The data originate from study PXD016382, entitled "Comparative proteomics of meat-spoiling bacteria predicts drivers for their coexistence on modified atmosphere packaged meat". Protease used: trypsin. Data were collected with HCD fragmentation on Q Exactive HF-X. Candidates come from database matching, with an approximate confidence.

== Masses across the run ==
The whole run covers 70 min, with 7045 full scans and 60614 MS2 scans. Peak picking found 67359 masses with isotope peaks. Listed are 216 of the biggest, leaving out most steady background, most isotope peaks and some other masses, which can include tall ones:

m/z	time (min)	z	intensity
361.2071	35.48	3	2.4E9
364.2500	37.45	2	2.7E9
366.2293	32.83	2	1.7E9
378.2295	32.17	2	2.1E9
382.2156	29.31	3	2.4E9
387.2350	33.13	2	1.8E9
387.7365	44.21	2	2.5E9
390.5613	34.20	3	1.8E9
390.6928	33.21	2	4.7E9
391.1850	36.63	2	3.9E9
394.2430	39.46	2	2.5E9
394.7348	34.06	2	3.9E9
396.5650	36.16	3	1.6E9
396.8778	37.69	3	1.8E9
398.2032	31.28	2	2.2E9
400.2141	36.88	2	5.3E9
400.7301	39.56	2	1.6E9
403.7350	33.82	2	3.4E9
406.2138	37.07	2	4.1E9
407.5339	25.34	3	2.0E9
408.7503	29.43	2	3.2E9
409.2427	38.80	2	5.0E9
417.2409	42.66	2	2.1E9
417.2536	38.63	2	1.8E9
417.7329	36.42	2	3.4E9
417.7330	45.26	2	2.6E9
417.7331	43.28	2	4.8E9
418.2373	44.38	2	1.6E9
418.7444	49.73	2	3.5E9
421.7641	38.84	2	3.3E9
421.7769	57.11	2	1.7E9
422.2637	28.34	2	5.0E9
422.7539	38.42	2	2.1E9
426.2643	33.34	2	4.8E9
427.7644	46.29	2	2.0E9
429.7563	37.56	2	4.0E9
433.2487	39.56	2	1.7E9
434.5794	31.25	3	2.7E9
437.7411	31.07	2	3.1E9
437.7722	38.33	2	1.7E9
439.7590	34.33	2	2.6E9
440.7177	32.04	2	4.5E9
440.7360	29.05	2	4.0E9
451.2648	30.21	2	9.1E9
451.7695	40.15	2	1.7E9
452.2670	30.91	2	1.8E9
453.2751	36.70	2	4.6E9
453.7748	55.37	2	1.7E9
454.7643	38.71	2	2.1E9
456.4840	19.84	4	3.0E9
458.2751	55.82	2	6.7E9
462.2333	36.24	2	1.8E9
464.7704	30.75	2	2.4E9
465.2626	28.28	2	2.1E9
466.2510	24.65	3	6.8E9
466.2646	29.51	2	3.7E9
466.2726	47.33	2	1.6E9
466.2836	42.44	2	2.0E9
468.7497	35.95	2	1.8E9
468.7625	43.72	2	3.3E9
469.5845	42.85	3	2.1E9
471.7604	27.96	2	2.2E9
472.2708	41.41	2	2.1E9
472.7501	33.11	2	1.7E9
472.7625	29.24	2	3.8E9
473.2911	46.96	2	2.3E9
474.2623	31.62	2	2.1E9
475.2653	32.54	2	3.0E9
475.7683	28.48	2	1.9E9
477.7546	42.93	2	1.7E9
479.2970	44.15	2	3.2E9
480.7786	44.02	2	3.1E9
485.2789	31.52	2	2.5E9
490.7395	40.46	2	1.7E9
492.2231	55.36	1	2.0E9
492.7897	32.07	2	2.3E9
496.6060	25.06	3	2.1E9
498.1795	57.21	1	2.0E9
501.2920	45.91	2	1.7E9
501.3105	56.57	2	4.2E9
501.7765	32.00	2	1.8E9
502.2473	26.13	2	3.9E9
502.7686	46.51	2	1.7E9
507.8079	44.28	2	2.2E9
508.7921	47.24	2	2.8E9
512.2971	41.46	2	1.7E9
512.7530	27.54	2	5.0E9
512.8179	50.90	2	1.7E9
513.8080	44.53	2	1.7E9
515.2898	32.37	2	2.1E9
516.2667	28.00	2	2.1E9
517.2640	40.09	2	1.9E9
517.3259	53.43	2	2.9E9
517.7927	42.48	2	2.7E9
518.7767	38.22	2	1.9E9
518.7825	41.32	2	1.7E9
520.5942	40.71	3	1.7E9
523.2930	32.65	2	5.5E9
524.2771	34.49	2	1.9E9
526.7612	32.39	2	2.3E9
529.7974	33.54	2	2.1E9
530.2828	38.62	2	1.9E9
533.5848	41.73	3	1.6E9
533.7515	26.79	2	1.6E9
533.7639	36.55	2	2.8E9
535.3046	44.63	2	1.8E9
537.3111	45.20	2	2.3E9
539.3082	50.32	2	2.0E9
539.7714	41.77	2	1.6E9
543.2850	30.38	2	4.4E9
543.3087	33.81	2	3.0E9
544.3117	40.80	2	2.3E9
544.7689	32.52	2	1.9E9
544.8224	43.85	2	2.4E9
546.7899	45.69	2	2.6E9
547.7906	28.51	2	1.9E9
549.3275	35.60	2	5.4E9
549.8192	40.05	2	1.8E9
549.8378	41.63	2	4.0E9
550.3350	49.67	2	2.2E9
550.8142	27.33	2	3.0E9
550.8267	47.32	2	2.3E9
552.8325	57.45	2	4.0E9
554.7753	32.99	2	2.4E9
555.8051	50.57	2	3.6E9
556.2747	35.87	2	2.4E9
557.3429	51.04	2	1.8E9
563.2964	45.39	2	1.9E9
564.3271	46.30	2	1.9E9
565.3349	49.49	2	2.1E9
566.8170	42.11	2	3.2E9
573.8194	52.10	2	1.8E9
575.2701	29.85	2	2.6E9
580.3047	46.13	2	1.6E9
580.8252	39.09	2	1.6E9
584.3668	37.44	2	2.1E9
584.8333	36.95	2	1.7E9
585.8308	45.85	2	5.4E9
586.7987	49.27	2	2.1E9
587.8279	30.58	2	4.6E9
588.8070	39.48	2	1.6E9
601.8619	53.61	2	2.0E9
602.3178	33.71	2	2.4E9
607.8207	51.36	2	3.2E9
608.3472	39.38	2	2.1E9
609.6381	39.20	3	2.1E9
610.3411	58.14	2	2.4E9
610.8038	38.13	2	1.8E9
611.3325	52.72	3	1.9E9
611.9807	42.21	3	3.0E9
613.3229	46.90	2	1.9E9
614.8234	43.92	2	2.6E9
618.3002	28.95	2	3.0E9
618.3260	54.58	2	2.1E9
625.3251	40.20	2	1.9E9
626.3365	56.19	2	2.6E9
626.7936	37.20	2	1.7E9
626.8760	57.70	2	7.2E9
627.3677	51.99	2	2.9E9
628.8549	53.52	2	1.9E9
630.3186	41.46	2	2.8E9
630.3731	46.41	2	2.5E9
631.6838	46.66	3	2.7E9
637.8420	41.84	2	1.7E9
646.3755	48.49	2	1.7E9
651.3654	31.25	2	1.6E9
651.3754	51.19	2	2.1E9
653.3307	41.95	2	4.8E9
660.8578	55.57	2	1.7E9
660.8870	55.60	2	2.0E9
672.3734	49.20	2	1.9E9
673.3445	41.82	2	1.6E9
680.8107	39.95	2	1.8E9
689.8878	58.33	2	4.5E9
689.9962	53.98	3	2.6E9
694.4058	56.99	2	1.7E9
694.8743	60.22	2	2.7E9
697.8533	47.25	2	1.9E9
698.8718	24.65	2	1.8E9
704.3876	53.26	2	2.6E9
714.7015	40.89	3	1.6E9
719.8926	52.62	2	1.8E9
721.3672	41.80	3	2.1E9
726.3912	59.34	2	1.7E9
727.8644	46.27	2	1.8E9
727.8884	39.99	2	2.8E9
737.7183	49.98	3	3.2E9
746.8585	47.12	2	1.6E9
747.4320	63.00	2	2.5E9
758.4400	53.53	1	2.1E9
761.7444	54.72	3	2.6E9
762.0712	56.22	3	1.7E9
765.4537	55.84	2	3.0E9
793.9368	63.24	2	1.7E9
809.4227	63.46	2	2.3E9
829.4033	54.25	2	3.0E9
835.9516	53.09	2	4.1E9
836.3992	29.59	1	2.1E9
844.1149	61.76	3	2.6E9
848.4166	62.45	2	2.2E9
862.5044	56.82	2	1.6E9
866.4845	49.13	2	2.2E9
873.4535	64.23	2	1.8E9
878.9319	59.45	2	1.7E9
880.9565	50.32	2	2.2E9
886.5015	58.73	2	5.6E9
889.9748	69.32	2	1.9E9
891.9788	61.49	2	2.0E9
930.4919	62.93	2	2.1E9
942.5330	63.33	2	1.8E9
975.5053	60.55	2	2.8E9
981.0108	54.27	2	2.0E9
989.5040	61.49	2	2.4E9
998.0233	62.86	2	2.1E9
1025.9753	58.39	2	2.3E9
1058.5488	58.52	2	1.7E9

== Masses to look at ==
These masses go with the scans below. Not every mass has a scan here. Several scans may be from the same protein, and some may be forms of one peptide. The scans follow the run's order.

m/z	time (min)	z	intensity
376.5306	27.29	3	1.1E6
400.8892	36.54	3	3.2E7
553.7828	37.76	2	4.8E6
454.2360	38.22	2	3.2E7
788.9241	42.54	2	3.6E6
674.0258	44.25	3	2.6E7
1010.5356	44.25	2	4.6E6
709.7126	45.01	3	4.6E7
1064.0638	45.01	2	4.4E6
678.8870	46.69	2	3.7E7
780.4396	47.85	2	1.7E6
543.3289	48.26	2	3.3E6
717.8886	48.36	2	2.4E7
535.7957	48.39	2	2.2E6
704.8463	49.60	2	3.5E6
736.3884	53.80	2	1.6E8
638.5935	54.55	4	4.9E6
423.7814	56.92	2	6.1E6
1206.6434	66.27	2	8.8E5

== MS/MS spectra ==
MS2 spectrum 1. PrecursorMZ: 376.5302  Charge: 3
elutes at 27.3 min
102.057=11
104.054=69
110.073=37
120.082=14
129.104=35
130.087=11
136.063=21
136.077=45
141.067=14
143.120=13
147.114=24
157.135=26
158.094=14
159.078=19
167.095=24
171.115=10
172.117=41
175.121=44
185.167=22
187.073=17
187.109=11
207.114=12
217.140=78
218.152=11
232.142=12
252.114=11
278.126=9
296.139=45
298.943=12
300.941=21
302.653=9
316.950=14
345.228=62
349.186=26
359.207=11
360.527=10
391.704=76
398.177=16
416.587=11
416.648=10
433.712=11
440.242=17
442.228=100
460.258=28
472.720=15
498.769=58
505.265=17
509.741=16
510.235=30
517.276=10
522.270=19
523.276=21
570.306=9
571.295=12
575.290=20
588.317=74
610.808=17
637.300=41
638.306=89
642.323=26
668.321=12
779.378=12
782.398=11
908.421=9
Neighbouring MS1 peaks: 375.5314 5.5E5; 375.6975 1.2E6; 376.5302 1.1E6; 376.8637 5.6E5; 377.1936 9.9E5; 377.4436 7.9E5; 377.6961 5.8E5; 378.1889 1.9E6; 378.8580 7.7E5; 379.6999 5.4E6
Call: unassigned

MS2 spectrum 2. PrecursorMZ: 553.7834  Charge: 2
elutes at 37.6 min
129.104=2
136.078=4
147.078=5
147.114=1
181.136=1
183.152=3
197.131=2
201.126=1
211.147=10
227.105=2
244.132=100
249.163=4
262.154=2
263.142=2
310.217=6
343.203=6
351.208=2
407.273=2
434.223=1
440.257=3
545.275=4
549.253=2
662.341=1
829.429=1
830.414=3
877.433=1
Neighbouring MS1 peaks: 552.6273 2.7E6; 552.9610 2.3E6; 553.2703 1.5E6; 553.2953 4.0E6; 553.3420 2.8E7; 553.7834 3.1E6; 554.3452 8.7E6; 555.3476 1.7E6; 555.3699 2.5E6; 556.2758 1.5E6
Call: LDNTLDAGMR picked at isotope +1 (70%)
From: Pyridoxamine 5'-phosphate oxidase family protein (C122C_1176, A0A9Q3SXR1), if the peptide is right
What each peak is:
  201.126 a(2)
  434.223 y(4)
  549.253 y(5)
  662.341 y(6)
  877.433 y(8)

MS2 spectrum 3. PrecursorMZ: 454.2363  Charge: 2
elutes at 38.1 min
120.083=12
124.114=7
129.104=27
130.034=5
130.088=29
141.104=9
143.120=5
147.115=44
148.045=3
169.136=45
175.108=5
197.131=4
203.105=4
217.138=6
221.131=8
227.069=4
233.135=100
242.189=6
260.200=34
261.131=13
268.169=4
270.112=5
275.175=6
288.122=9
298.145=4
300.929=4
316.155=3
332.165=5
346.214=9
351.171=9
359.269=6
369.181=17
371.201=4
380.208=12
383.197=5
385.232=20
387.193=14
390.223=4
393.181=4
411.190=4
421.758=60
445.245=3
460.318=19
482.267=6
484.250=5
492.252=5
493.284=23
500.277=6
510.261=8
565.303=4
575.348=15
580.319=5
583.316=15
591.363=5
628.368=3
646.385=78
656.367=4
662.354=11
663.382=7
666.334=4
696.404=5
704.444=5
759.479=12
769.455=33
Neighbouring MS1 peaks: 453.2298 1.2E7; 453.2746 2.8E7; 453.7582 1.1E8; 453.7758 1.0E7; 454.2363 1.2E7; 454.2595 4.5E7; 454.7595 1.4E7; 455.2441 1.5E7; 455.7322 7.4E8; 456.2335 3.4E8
Call: EDGIFAGAK (99%)
From: 2-hydroxy-3-oxopropionate reductase (C122C_0047, A0A9Q3XSY8)
What each peak is:
  120.083 imm F
  129.104 y(1)-H2O
  130.088 y(1)-NH3
  147.115 y(1)
  227.069 b(2)-H2O
  275.175 y(3)
  346.214 y(4)
  493.284 y(5)

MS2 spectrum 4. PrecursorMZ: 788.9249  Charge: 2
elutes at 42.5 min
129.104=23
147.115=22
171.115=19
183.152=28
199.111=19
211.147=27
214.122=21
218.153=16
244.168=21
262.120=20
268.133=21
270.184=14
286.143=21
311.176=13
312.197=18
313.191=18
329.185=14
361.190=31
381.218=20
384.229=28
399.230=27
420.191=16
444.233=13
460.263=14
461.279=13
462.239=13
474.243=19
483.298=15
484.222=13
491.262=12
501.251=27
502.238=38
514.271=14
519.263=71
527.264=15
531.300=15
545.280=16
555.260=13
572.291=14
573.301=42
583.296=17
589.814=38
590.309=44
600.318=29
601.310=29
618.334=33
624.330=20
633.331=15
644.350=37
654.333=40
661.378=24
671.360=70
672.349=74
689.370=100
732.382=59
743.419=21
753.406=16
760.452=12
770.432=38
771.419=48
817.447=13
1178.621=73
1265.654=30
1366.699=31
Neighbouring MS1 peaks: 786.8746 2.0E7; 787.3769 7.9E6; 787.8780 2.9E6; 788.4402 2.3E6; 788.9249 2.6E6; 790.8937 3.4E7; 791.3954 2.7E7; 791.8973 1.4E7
Call: no reliable match

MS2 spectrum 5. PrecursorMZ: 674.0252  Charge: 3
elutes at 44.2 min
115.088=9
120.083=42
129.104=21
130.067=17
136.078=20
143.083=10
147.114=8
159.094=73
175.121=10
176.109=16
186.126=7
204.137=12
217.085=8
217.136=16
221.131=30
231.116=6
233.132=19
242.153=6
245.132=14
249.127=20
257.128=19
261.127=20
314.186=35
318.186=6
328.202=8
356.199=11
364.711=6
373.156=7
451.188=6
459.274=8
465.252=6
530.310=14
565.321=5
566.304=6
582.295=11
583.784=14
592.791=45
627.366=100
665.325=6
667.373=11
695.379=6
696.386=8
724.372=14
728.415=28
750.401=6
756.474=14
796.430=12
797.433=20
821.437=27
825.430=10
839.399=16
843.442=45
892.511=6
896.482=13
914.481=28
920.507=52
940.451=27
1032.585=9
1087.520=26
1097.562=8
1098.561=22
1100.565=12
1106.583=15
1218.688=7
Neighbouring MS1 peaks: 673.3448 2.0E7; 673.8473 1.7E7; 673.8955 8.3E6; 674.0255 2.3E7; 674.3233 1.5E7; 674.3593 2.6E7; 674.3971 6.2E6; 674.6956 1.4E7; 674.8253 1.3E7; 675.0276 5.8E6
Call: AANVISHGAVWADTPANVAR (99%)
From: 2-hydroxy-3-oxopropionate reductase (C122C_0047, A0A9Q3XSY8)
What each peak is:
  115.088 a(2)
  143.083 b(2)
  159.094 imm W
  175.121 y(1)
  217.085 int(DT)
  257.128 b(3)
  314.186 y(6)(2+)
  328.202 y(3)-NH3
  356.199 b(4)
  364.711 y(7)(2+)
  373.156 int(WAD)
  459.274 y(4)
  530.310 y(5)
  627.366 y(6)
  724.372 y(14)-NH3(2+)
  728.415 y(7)
  750.401 b(8)
  821.437 b(9)
  825.430 y(8)-H2O
  843.442 y(8)
  892.511 a(10)
  914.481 y(9)
  920.507 b(10)
  1100.565 y(10)
  1106.583 b(11)
Probably mixed in: FTSDVTLSYQGK/2 at m/z 673.34, with y(1) 147.114, y(2) 204.137, b(2) 249.127, b(4) 451.188, y(5) 582.295, y(6) 695.379, y(7) 796.430, y(10) 1097.562

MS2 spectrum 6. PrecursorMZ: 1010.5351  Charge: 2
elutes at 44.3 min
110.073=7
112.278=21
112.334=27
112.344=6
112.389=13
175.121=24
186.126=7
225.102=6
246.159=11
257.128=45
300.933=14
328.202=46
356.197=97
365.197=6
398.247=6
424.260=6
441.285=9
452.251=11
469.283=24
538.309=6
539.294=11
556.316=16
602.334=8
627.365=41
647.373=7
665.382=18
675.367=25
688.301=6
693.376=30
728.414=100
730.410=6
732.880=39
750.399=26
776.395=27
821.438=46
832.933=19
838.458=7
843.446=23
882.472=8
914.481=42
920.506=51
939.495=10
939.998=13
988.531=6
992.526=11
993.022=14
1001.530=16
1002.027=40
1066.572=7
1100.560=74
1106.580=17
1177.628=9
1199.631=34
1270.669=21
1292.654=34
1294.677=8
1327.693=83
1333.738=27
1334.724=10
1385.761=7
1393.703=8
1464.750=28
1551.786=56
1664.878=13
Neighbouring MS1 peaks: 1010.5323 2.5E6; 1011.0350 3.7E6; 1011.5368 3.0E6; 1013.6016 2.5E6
The same neutral mass as scan 5, at another charge and at about the same time. Shared peaks include scan 5's b(10), b(11), y(1), y(6), y(7), y(8), y(9) and y(10).
Call: AANVISHGAVWADTPANVAR (99%)
From: 2-hydroxy-3-oxopropionate reductase (C122C_0047, A0A9Q3XSY8)
What each peak is:
  110.073 imm H
  175.121 y(1)
  225.102 int(SH)
  246.159 y(2)
  257.128 b(3)
  328.202 y(3)-NH3
  356.197 b(4)
  365.197 int(HGAV)
  398.247 int(ANVI)
  441.285 a(5)
  469.283 b(5)
  538.309 b(6)-H2O
  539.294 b(6)-NH3
  556.316 b(6)
  627.365 y(6)
  665.382 a(7)
  675.367 b(7)-H2O
  693.376 b(7)
  728.414 y(7)
  732.880 y(14)(2+)
  750.399 b(8)
  776.395 y(15)(2+)
  821.438 b(9)
  832.933 y(16)(2+)
  843.446 y(8)
  882.472 y(17)(2+)
  914.481 y(9)
  920.506 b(10)
  939.495 y(18)(2+)
  939.998 y(18)(2+) iso1
  1001.530 prec-H2O(2+)
  1002.027 prec-NH3(2+)
  1100.560 y(10)
  1106.580 b(11)
  1177.628 b(12)
  1199.631 y(11)
  1270.669 y(12)
  1292.654 b(13)
  1327.693 y(13)
  1393.703 b(14)
  1464.750 y(14)
  1551.786 y(15)
  1664.878 y(16)

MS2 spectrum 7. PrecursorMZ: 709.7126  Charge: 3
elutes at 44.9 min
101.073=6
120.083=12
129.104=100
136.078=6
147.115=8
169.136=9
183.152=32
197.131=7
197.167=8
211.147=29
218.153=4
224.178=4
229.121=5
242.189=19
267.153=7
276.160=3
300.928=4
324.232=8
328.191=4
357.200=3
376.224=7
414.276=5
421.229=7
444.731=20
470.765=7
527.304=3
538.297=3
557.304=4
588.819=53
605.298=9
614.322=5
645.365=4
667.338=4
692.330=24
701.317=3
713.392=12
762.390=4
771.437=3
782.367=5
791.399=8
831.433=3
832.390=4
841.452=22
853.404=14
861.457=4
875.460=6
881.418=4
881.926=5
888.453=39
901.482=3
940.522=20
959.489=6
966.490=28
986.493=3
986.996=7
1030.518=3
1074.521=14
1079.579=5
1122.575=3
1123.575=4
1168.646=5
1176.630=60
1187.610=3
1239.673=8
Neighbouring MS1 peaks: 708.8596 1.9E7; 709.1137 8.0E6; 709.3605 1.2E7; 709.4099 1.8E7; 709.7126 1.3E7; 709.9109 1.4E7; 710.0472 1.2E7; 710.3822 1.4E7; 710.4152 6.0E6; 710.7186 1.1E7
Call: KGEELGVQVIDAPVSGGDTGAK (99%)
From: 2-hydroxy-3-oxopropionate reductase (C122C_0047, A0A9Q3XSY8)
What each peak is:
  101.073 imm Q
  129.104 y(1)-H2O
  147.115 y(1)
  218.153 y(2)
  328.191 int(VID)
  357.200 b(7)(2+)
  376.224 y(4)
  421.229 b(8)(2+)
  444.731 y(10)(2+)
  470.765 b(9)(2+)
  527.304 b(10)(2+)
  557.304 b(5)
  605.298 y(7)
  614.322 b(6)
  692.330 y(8)
  713.392 b(7)
  791.399 y(9)
  841.452 b(8)
  888.453 y(10)
  940.522 b(9)
  959.489 y(11)
  1074.521 y(12)
  1168.646 b(11)
  1187.610 y(13)
  1239.673 b(12)

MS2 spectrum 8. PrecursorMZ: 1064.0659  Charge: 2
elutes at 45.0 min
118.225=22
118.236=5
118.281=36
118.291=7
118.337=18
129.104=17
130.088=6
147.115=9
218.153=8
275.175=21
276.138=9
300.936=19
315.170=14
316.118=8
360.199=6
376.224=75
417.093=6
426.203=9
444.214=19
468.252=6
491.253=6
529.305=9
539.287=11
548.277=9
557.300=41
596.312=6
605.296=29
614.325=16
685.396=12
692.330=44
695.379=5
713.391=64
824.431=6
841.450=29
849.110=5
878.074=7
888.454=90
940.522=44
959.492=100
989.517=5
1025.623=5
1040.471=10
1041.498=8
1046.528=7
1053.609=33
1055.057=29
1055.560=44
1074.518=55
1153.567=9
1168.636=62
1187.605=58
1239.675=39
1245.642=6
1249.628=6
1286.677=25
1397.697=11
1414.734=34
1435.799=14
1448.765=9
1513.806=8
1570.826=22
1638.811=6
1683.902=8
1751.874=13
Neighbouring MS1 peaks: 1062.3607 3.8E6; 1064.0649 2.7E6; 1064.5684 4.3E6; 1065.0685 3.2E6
Same neutral mass as scan 7, at another charge and at about the same time. Recurring here: scan 7's y(2), y(4), y(7), y(8), y(10), y(11), y(12) and y(13).
Call: KGEELGVQVIDAPVSGGDTGAK (99%)
From: 2-hydroxy-3-oxopropionate reductase (C122C_0047, A0A9Q3XSY8)
What each peak is:
  129.104 y(1)-H2O
  130.088 y(1)-NH3
  147.115 y(1)
  218.153 y(2)
  275.175 y(3)
  315.170 b(3)
  316.118 int(GEE)
  376.224 y(4)
  426.203 b(4)-H2O
  444.214 b(4)
  491.253 y(5)
  529.305 a(5)
  539.287 b(5)-H2O
  548.277 y(6)
  557.300 b(5)
  596.312 b(6)-H2O
  605.296 y(7)
  614.325 b(6)
  685.396 a(7)
  692.330 y(8)
  695.379 b(7)-H2O
  713.391 b(7)
  824.431 b(8)-NH3
  841.450 b(8)
  888.454 y(10)
  940.522 b(9)
  959.492 y(11)
  1053.609 b(10)
  1055.057 prec-H2O(2+)
  1055.560 prec-NH3(2+)
  1074.518 y(12)
  1168.636 b(11)
  1187.605 y(13)
  1239.675 b(12)
  1286.677 y(14)
  1397.697 y(15)-NH3
  1414.734 y(15)
  1435.799 b(14)
  1513.806 y(16)
  1570.826 y(17)
  1683.902 y(18)

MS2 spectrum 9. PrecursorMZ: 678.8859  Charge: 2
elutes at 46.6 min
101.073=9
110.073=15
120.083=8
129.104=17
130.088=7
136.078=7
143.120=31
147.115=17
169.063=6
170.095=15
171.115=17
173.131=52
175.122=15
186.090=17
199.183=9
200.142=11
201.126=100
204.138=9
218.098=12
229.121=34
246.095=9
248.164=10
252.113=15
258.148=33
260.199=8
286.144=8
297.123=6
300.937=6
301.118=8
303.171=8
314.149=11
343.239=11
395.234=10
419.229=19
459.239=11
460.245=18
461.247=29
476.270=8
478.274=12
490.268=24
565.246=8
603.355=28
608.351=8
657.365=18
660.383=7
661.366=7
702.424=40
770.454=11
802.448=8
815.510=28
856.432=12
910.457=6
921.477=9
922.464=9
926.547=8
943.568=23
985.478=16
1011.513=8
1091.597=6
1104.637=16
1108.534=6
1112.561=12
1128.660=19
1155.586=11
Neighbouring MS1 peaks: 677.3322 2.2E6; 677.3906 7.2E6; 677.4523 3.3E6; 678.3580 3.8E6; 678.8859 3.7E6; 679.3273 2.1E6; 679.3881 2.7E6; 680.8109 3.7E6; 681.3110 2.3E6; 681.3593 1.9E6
Call: DIGQQIVLAGSAGK (99%)
From: 2-hydroxy-3-oxopropionate reductase (C122C_0047, A0A9Q3XSY8)
What each peak is:
  101.073 imm Q
  129.104 y(1)-H2O
  130.088 y(1)-NH3
  147.115 y(1)
  201.126 a(2)
  204.138 y(2)
  229.121 b(2)
  258.148 a(3)
  286.144 b(3)
  314.149 int(GQQ)
  419.229 y(5)
  490.268 y(6)
  603.355 y(7)
  702.424 y(8)
  815.510 y(9)
  926.547 y(10)-NH3
  943.568 y(10)
  1128.660 y(12)

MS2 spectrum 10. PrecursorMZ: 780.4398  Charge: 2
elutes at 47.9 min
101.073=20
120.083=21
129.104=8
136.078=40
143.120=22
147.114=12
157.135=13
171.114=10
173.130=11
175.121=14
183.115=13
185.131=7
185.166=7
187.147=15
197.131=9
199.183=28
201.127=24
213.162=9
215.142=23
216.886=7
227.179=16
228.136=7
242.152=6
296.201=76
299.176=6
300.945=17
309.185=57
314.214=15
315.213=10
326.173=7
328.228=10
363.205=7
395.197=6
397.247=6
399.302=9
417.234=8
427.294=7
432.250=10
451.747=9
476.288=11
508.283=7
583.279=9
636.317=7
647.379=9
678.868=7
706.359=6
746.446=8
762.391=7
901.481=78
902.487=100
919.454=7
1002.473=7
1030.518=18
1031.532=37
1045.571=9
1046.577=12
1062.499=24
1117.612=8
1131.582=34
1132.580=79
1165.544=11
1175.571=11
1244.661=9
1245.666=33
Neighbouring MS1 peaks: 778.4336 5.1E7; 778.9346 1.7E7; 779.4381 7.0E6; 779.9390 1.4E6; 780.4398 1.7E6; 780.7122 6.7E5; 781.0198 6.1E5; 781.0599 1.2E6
Call: VTIITEPVNDISTR picked at isotope +2 (99%)
From: Transcriptional regulator (C122C_1786, A0ABM9V9R5)
What each peak is:
  173.130 a(2)
  175.121 y(1)
  183.115 b(2)-H2O
  201.127 b(2)
  296.201 b(3)-H2O
  314.214 b(3)
  326.173 int(EPV)
  328.228 int(TII)
  363.205 y(3)
  399.302 a(4)
  427.294 b(4)
  476.288 y(4)
  901.481 y(8)
  902.487 y(8) iso1
  1030.518 y(9)
  1131.582 y(10)
  1132.580 y(10) iso1
  1244.661 y(11)
  1245.666 y(11) iso1

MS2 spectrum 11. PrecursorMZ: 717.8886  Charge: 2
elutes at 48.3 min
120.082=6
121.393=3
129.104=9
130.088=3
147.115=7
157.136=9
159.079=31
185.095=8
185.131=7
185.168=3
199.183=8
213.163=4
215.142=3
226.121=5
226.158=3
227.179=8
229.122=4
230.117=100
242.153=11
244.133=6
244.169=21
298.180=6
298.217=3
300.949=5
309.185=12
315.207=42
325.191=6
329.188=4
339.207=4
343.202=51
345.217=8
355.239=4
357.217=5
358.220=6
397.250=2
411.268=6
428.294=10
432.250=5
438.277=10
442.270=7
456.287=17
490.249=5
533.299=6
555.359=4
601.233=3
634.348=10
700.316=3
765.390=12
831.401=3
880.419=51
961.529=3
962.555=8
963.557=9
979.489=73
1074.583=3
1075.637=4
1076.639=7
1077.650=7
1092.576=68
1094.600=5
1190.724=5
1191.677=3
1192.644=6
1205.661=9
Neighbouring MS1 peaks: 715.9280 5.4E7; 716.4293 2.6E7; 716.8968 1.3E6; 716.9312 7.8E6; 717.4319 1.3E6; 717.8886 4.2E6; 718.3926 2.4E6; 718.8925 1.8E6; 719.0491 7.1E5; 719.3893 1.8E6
Call: TGAILVDMTTSTPK (99%)
From: 2-hydroxy-3-oxopropionate reductase (C122C_0047, A0A9Q3XSY8)
What each peak is:
  129.104 y(1)-H2O
  130.088 y(1)-NH3
  147.115 y(1)
  157.136 int(AI-CO)
  159.079 b(2)
  185.131 int(AI)
  185.168 int(LV-CO)
  199.183 int(IL-CO)
  213.163 int(LV)
  226.158 y(2)-H2O
  227.179 int(IL)
  230.117 b(3)
  242.153 int(GAI)
  244.169 y(2)
  298.217 int(AIL)
  315.207 a(4)
  325.191 b(4)-H2O
  343.202 b(4)
  345.217 y(3)
  355.239 int(GAIL)
  428.294 a(5)
  432.250 y(4)
  438.277 b(5)-H2O
  456.287 b(5)
  490.249 y(9)(2+)
  533.299 y(5)
  555.359 b(6)
  634.348 y(6)
  765.390 y(7)
  880.419 y(8)
  979.489 y(9)
  1092.576 y(10)
  1205.661 y(11)

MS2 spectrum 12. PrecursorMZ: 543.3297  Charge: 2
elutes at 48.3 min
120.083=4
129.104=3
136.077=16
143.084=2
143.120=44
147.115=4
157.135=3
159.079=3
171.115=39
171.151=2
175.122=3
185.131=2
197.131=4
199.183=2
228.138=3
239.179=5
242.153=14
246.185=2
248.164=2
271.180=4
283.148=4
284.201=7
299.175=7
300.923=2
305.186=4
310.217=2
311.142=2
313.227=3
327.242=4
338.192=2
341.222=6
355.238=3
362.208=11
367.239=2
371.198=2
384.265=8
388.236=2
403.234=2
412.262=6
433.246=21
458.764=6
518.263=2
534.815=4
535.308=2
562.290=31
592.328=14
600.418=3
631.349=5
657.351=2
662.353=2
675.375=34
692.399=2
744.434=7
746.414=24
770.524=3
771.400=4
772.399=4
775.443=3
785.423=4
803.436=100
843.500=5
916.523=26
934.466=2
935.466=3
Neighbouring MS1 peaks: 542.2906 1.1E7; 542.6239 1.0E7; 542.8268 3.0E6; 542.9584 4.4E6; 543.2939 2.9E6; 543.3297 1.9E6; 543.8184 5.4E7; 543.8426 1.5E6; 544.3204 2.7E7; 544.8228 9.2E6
Call: AAVVIIDVER picked at isotope +1 (90%)
From: Pyridoxamine 5'-phosphate oxidase family protein (C122C_1176, A0A9Q3SXR1)
What each peak is:
  143.084 b(2)
  175.122 y(1)
  242.153 b(3)
  313.227 a(4)
  341.222 b(4)
  403.234 y(3)
  518.263 y(4)
  631.349 y(5)
  744.434 y(6)
  843.500 y(7)

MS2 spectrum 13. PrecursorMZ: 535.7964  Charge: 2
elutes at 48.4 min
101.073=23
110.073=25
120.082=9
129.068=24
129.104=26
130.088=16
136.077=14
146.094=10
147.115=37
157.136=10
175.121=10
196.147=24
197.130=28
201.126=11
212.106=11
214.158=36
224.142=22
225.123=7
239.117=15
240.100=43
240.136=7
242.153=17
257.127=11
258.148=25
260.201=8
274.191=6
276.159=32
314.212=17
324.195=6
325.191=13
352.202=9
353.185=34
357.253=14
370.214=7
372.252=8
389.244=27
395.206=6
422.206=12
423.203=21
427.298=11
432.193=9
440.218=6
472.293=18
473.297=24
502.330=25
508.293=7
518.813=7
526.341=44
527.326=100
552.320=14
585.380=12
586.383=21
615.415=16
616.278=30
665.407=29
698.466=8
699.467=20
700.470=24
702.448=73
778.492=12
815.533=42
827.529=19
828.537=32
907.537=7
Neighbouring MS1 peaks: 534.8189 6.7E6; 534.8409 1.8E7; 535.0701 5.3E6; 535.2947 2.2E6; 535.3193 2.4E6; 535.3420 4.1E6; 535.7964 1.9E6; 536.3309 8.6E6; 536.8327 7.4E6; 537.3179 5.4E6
Call: no reliable match

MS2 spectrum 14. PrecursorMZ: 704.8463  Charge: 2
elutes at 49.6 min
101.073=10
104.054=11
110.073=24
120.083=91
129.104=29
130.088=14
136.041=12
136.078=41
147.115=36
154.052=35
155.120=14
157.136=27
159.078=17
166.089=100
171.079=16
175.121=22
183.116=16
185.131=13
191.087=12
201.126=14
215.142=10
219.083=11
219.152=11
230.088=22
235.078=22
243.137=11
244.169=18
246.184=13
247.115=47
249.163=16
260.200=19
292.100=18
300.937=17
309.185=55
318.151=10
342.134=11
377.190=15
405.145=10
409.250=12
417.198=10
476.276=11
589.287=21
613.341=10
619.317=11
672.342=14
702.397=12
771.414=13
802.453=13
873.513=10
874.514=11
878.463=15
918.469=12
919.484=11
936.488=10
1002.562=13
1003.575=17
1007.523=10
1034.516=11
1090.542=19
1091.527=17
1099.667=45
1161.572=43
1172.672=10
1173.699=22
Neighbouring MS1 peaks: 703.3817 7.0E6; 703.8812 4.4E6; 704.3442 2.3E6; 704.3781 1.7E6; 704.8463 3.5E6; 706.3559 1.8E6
Call: VM[Oxidation]AGDFSAGFYVK picked at isotope +1 (99%)
From: 2-hydroxy-3-oxopropionate reductase (C122C_0047, A0A9Q3XSY8)
What each peak is:
  104.054 imm M
  120.083 imm F
  129.104 y(1)-H2O
  130.088 y(1)-NH3
  136.078 imm Y
  147.115 y(1)
  183.116 b(2)-CH4SO
  246.184 y(2)
  247.115 b(2)
  318.151 b(3)
  409.250 y(3)
  613.341 y(5)
  672.342 prec-CH4SO(2+)
  771.414 y(7)
  1090.542 y(10)
  1161.572 y(11)

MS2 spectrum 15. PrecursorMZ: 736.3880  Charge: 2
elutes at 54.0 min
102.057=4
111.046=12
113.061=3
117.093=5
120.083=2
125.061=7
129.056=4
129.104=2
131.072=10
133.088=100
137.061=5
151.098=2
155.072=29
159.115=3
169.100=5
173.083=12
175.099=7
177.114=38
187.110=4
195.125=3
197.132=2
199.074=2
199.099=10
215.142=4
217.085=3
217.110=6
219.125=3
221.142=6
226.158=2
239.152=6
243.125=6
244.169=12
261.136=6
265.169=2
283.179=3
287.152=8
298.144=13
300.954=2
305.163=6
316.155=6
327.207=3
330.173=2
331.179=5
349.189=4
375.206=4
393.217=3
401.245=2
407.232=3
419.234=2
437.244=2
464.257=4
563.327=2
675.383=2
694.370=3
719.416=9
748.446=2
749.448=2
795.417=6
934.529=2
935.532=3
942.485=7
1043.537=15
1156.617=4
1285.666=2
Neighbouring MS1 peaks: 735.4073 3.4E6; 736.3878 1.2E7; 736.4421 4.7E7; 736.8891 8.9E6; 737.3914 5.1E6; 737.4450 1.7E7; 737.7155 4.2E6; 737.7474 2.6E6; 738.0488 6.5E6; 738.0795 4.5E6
Call: VSEITFTMVGYPK (99%)
From: 2-hydroxy-3-oxopropionate reductase (C122C_0047, A0A9Q3XSY8)
What each peak is:
  102.057 imm E
  120.083 imm F
  129.104 y(1)-H2O
  159.115 a(2)
  169.100 b(2)-H2O
  187.110 b(2)
  226.158 y(2)-H2O
  244.169 y(2)
  298.144 b(3)-H2O
  316.155 b(3)
  330.173 int(SEI)
  407.232 y(3)
  464.257 y(4)
  563.327 y(5)
  694.370 y(6)
  795.417 y(7)
  942.485 y(8)
  1043.537 y(9)
  1156.617 y(10)
  1285.666 y(11)

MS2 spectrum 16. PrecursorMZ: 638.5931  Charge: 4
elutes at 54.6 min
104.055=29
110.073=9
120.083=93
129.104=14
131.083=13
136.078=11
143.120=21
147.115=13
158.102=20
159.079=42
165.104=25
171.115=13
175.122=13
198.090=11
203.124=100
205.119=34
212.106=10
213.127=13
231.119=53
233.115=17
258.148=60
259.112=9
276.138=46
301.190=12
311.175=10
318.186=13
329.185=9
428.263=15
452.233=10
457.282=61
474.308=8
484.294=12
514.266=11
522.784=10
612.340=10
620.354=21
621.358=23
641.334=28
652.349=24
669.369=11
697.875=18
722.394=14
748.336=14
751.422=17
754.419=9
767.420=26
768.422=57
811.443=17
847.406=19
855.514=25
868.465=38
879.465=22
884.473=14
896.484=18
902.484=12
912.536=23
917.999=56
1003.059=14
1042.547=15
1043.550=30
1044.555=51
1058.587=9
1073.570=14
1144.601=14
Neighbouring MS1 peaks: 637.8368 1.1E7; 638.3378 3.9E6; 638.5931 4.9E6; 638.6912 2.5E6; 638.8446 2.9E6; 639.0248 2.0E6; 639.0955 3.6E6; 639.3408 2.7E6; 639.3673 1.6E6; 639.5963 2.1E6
Call: TGVMGTGIVNNLLHAGHQVTVYNR (99%)
From: 2-hydroxy-3-oxopropionate reductase (C122C_0047, A0A9Q3XSY8)
What each peak is:
  104.055 imm M
  110.073 imm H
  131.083 a(2)
  136.078 imm Y
  159.079 b(2)
  175.122 y(1)
  258.148 b(3)
  311.175 int(QVT-H2O)
  329.185 int(QVT)
  452.233 y(3)
  612.340 y(16)(3+)
  641.334 y(11)(2+)
  652.349 y(5)
  697.875 y(12)(2+)
  751.422 y(6)
  754.419 y(13)(2+)
  811.443 y(14)(2+)
  868.465 y(15)(2+)
  917.999 y(16)(2+)
  1003.059 y(18)(2+)
  1073.570 y(20)-NH3(2+)
  1144.601 y(10)

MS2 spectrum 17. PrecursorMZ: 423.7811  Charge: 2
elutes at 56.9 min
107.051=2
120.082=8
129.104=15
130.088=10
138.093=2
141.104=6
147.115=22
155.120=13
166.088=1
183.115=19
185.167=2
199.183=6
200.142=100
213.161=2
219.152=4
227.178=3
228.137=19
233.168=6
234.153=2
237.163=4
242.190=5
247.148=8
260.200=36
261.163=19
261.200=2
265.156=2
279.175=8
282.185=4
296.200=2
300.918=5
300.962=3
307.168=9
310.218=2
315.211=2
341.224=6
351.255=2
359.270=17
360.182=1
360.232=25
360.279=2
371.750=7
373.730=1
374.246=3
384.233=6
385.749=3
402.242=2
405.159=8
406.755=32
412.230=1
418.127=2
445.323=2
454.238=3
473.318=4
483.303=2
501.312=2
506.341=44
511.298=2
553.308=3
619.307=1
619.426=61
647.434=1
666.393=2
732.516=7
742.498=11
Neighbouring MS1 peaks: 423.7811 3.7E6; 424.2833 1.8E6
Call: NLLFVLK (99%)
From: Transcriptional regulator (C122C_1786, A0ABM9V9R5)
What each peak is:
  120.082 imm F
  129.104 y(1)-H2O
  130.088 y(1)-NH3
  147.115 y(1)
  185.167 int(VL-CO)
  199.183 int(LL-CO)
  200.142 a(2)
  213.161 int(VL)
  219.152 int(FV-CO)
  227.178 int(LL)
  228.137 b(2)
  233.168 int(LF-CO)
  242.190 y(2)-H2O
  247.148 int(FV)
  260.200 y(2)
  261.163 int(LF)
  310.218 y(5)(2+)
  341.224 b(3)
  359.270 y(3)
  360.232 int(LFV)
  374.246 int(LLF)
  473.318 int(LLFV)
  506.341 y(4)
  619.426 y(5)
  732.516 y(6)

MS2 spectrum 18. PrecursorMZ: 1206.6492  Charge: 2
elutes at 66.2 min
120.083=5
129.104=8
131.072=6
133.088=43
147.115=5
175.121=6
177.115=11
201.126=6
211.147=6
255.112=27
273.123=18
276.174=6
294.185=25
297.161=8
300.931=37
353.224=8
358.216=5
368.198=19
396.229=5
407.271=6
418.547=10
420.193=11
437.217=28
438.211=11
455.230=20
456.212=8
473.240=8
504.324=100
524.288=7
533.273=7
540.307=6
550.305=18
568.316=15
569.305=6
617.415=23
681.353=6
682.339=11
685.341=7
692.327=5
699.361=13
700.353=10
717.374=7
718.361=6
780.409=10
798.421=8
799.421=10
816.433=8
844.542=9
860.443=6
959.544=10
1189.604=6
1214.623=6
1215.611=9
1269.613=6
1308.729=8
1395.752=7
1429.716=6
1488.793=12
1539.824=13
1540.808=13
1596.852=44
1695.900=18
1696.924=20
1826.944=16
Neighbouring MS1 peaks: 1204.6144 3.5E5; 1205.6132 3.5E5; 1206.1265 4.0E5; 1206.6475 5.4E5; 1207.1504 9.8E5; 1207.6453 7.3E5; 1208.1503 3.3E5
Call: NGTLSIMVGGSSTTFDQVLPIFK (99%)
From: 2-hydroxy-3-oxopropionate reductase (C122C_0047, A0A9Q3XSY8)
What each peak is:
  120.083 imm F
  129.104 y(1)-H2O
  147.115 y(1)
  201.126 int(LS)
  211.147 int(LP)
  255.112 b(3)-H2O
  273.123 b(3)
  276.174 y(2)-H2O
  294.185 y(2)
  358.216 int(PIF)
  368.198 b(4)-H2O
  407.271 y(3)
  455.230 b(5)-H2O
  456.212 b(5)-NH3
  473.240 b(5)
  504.324 y(4)
  568.316 b(6)-H2O
  569.305 b(6)-NH3
  617.415 y(5)
  699.361 b(7)-H2O
  700.353 b(7)-NH3
  717.374 b(7)
  798.421 b(8)-H2O
  799.421 b(8)-NH3
  816.433 b(8)
  844.542 y(7)
  1308.729 y(11)
  1395.752 y(12)
  1539.824 y(14)
  1596.852 y(15)
  1695.900 y(16)
  1826.944 y(17)

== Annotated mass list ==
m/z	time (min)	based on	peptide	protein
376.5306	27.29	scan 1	unknown	-
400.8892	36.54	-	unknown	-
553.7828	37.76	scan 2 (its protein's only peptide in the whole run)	LDNTLDAGMR picked at isotope +1 (uncertain)	Pyridoxamine 5'-phosphate oxidase family protein (A0A9Q3SXR1), if the peptide is right (rests on one peptide)
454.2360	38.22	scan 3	EDGIFAGAK	2-hydroxy-3-oxopropionate reductase (A0A9Q3XSY8)
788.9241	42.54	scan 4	unknown	-
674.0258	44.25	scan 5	AANVISHGAVWADTPANVAR	2-hydroxy-3-oxopropionate reductase (A0A9Q3XSY8)
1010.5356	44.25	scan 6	AANVISHGAVWADTPANVAR	2-hydroxy-3-oxopropionate reductase (A0A9Q3XSY8)
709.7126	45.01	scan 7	KGEELGVQVIDAPVSGGDTGAK	2-hydroxy-3-oxopropionate reductase (A0A9Q3XSY8)
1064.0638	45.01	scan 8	KGEELGVQVIDAPVSGGDTGAK	2-hydroxy-3-oxopropionate reductase (A0A9Q3XSY8)
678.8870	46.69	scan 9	DIGQQIVLAGSAGK	2-hydroxy-3-oxopropionate reductase (A0A9Q3XSY8)
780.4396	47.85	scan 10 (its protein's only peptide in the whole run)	VTIITEPVNDISTR picked at isotope +2	Transcriptional regulator (A0ABM9V9R5) (rests on one peptide)
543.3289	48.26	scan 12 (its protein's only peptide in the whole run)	AAVVIIDVER picked at isotope +1	Pyridoxamine 5'-phosphate oxidase family protein (A0A9Q3SXR1) (rests on one peptide)
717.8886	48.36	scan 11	TGAILVDMTTSTPK	2-hydroxy-3-oxopropionate reductase (A0A9Q3XSY8)
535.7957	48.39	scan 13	unknown	-
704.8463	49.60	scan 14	VM[Oxidation]AGDFSAGFYVK picked at isotope +1	2-hydroxy-3-oxopropionate reductase (A0A9Q3XSY8)
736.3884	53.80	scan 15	VSEITFTMVGYPK	2-hydroxy-3-oxopropionate reductase (A0A9Q3XSY8)
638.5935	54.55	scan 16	TGVMGTGIVNNLLHAGHQVTVYNR	2-hydroxy-3-oxopropionate reductase (A0A9Q3XSY8)
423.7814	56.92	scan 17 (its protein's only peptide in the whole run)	NLLFVLK	Transcriptional regulator (A0ABM9V9R5) (rests on one peptide)
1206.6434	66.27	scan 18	NGTLSIMVGGSSTTFDQVLPIFK	2-hydroxy-3-oxopropionate reductase (A0A9Q3XSY8)

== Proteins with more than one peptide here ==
- Scans 3, 5, 6, 7, 8, 9, 11, 14, 15, 16 and 18: 9 peptides of 2-hydroxy-3-oxopropionate reductase (C122C_0047, A0A9Q3XSY8). These scans cover residues 8-31, 36-68, 77-99, 107-165 and 222-234 of its 287 residues.
- Scans 10 and 17: 2 peptides of Transcriptional regulator (C122C_1786, A0ABM9V9R5). These scans cover residues 185-198 and 238-244 of its 323 residues.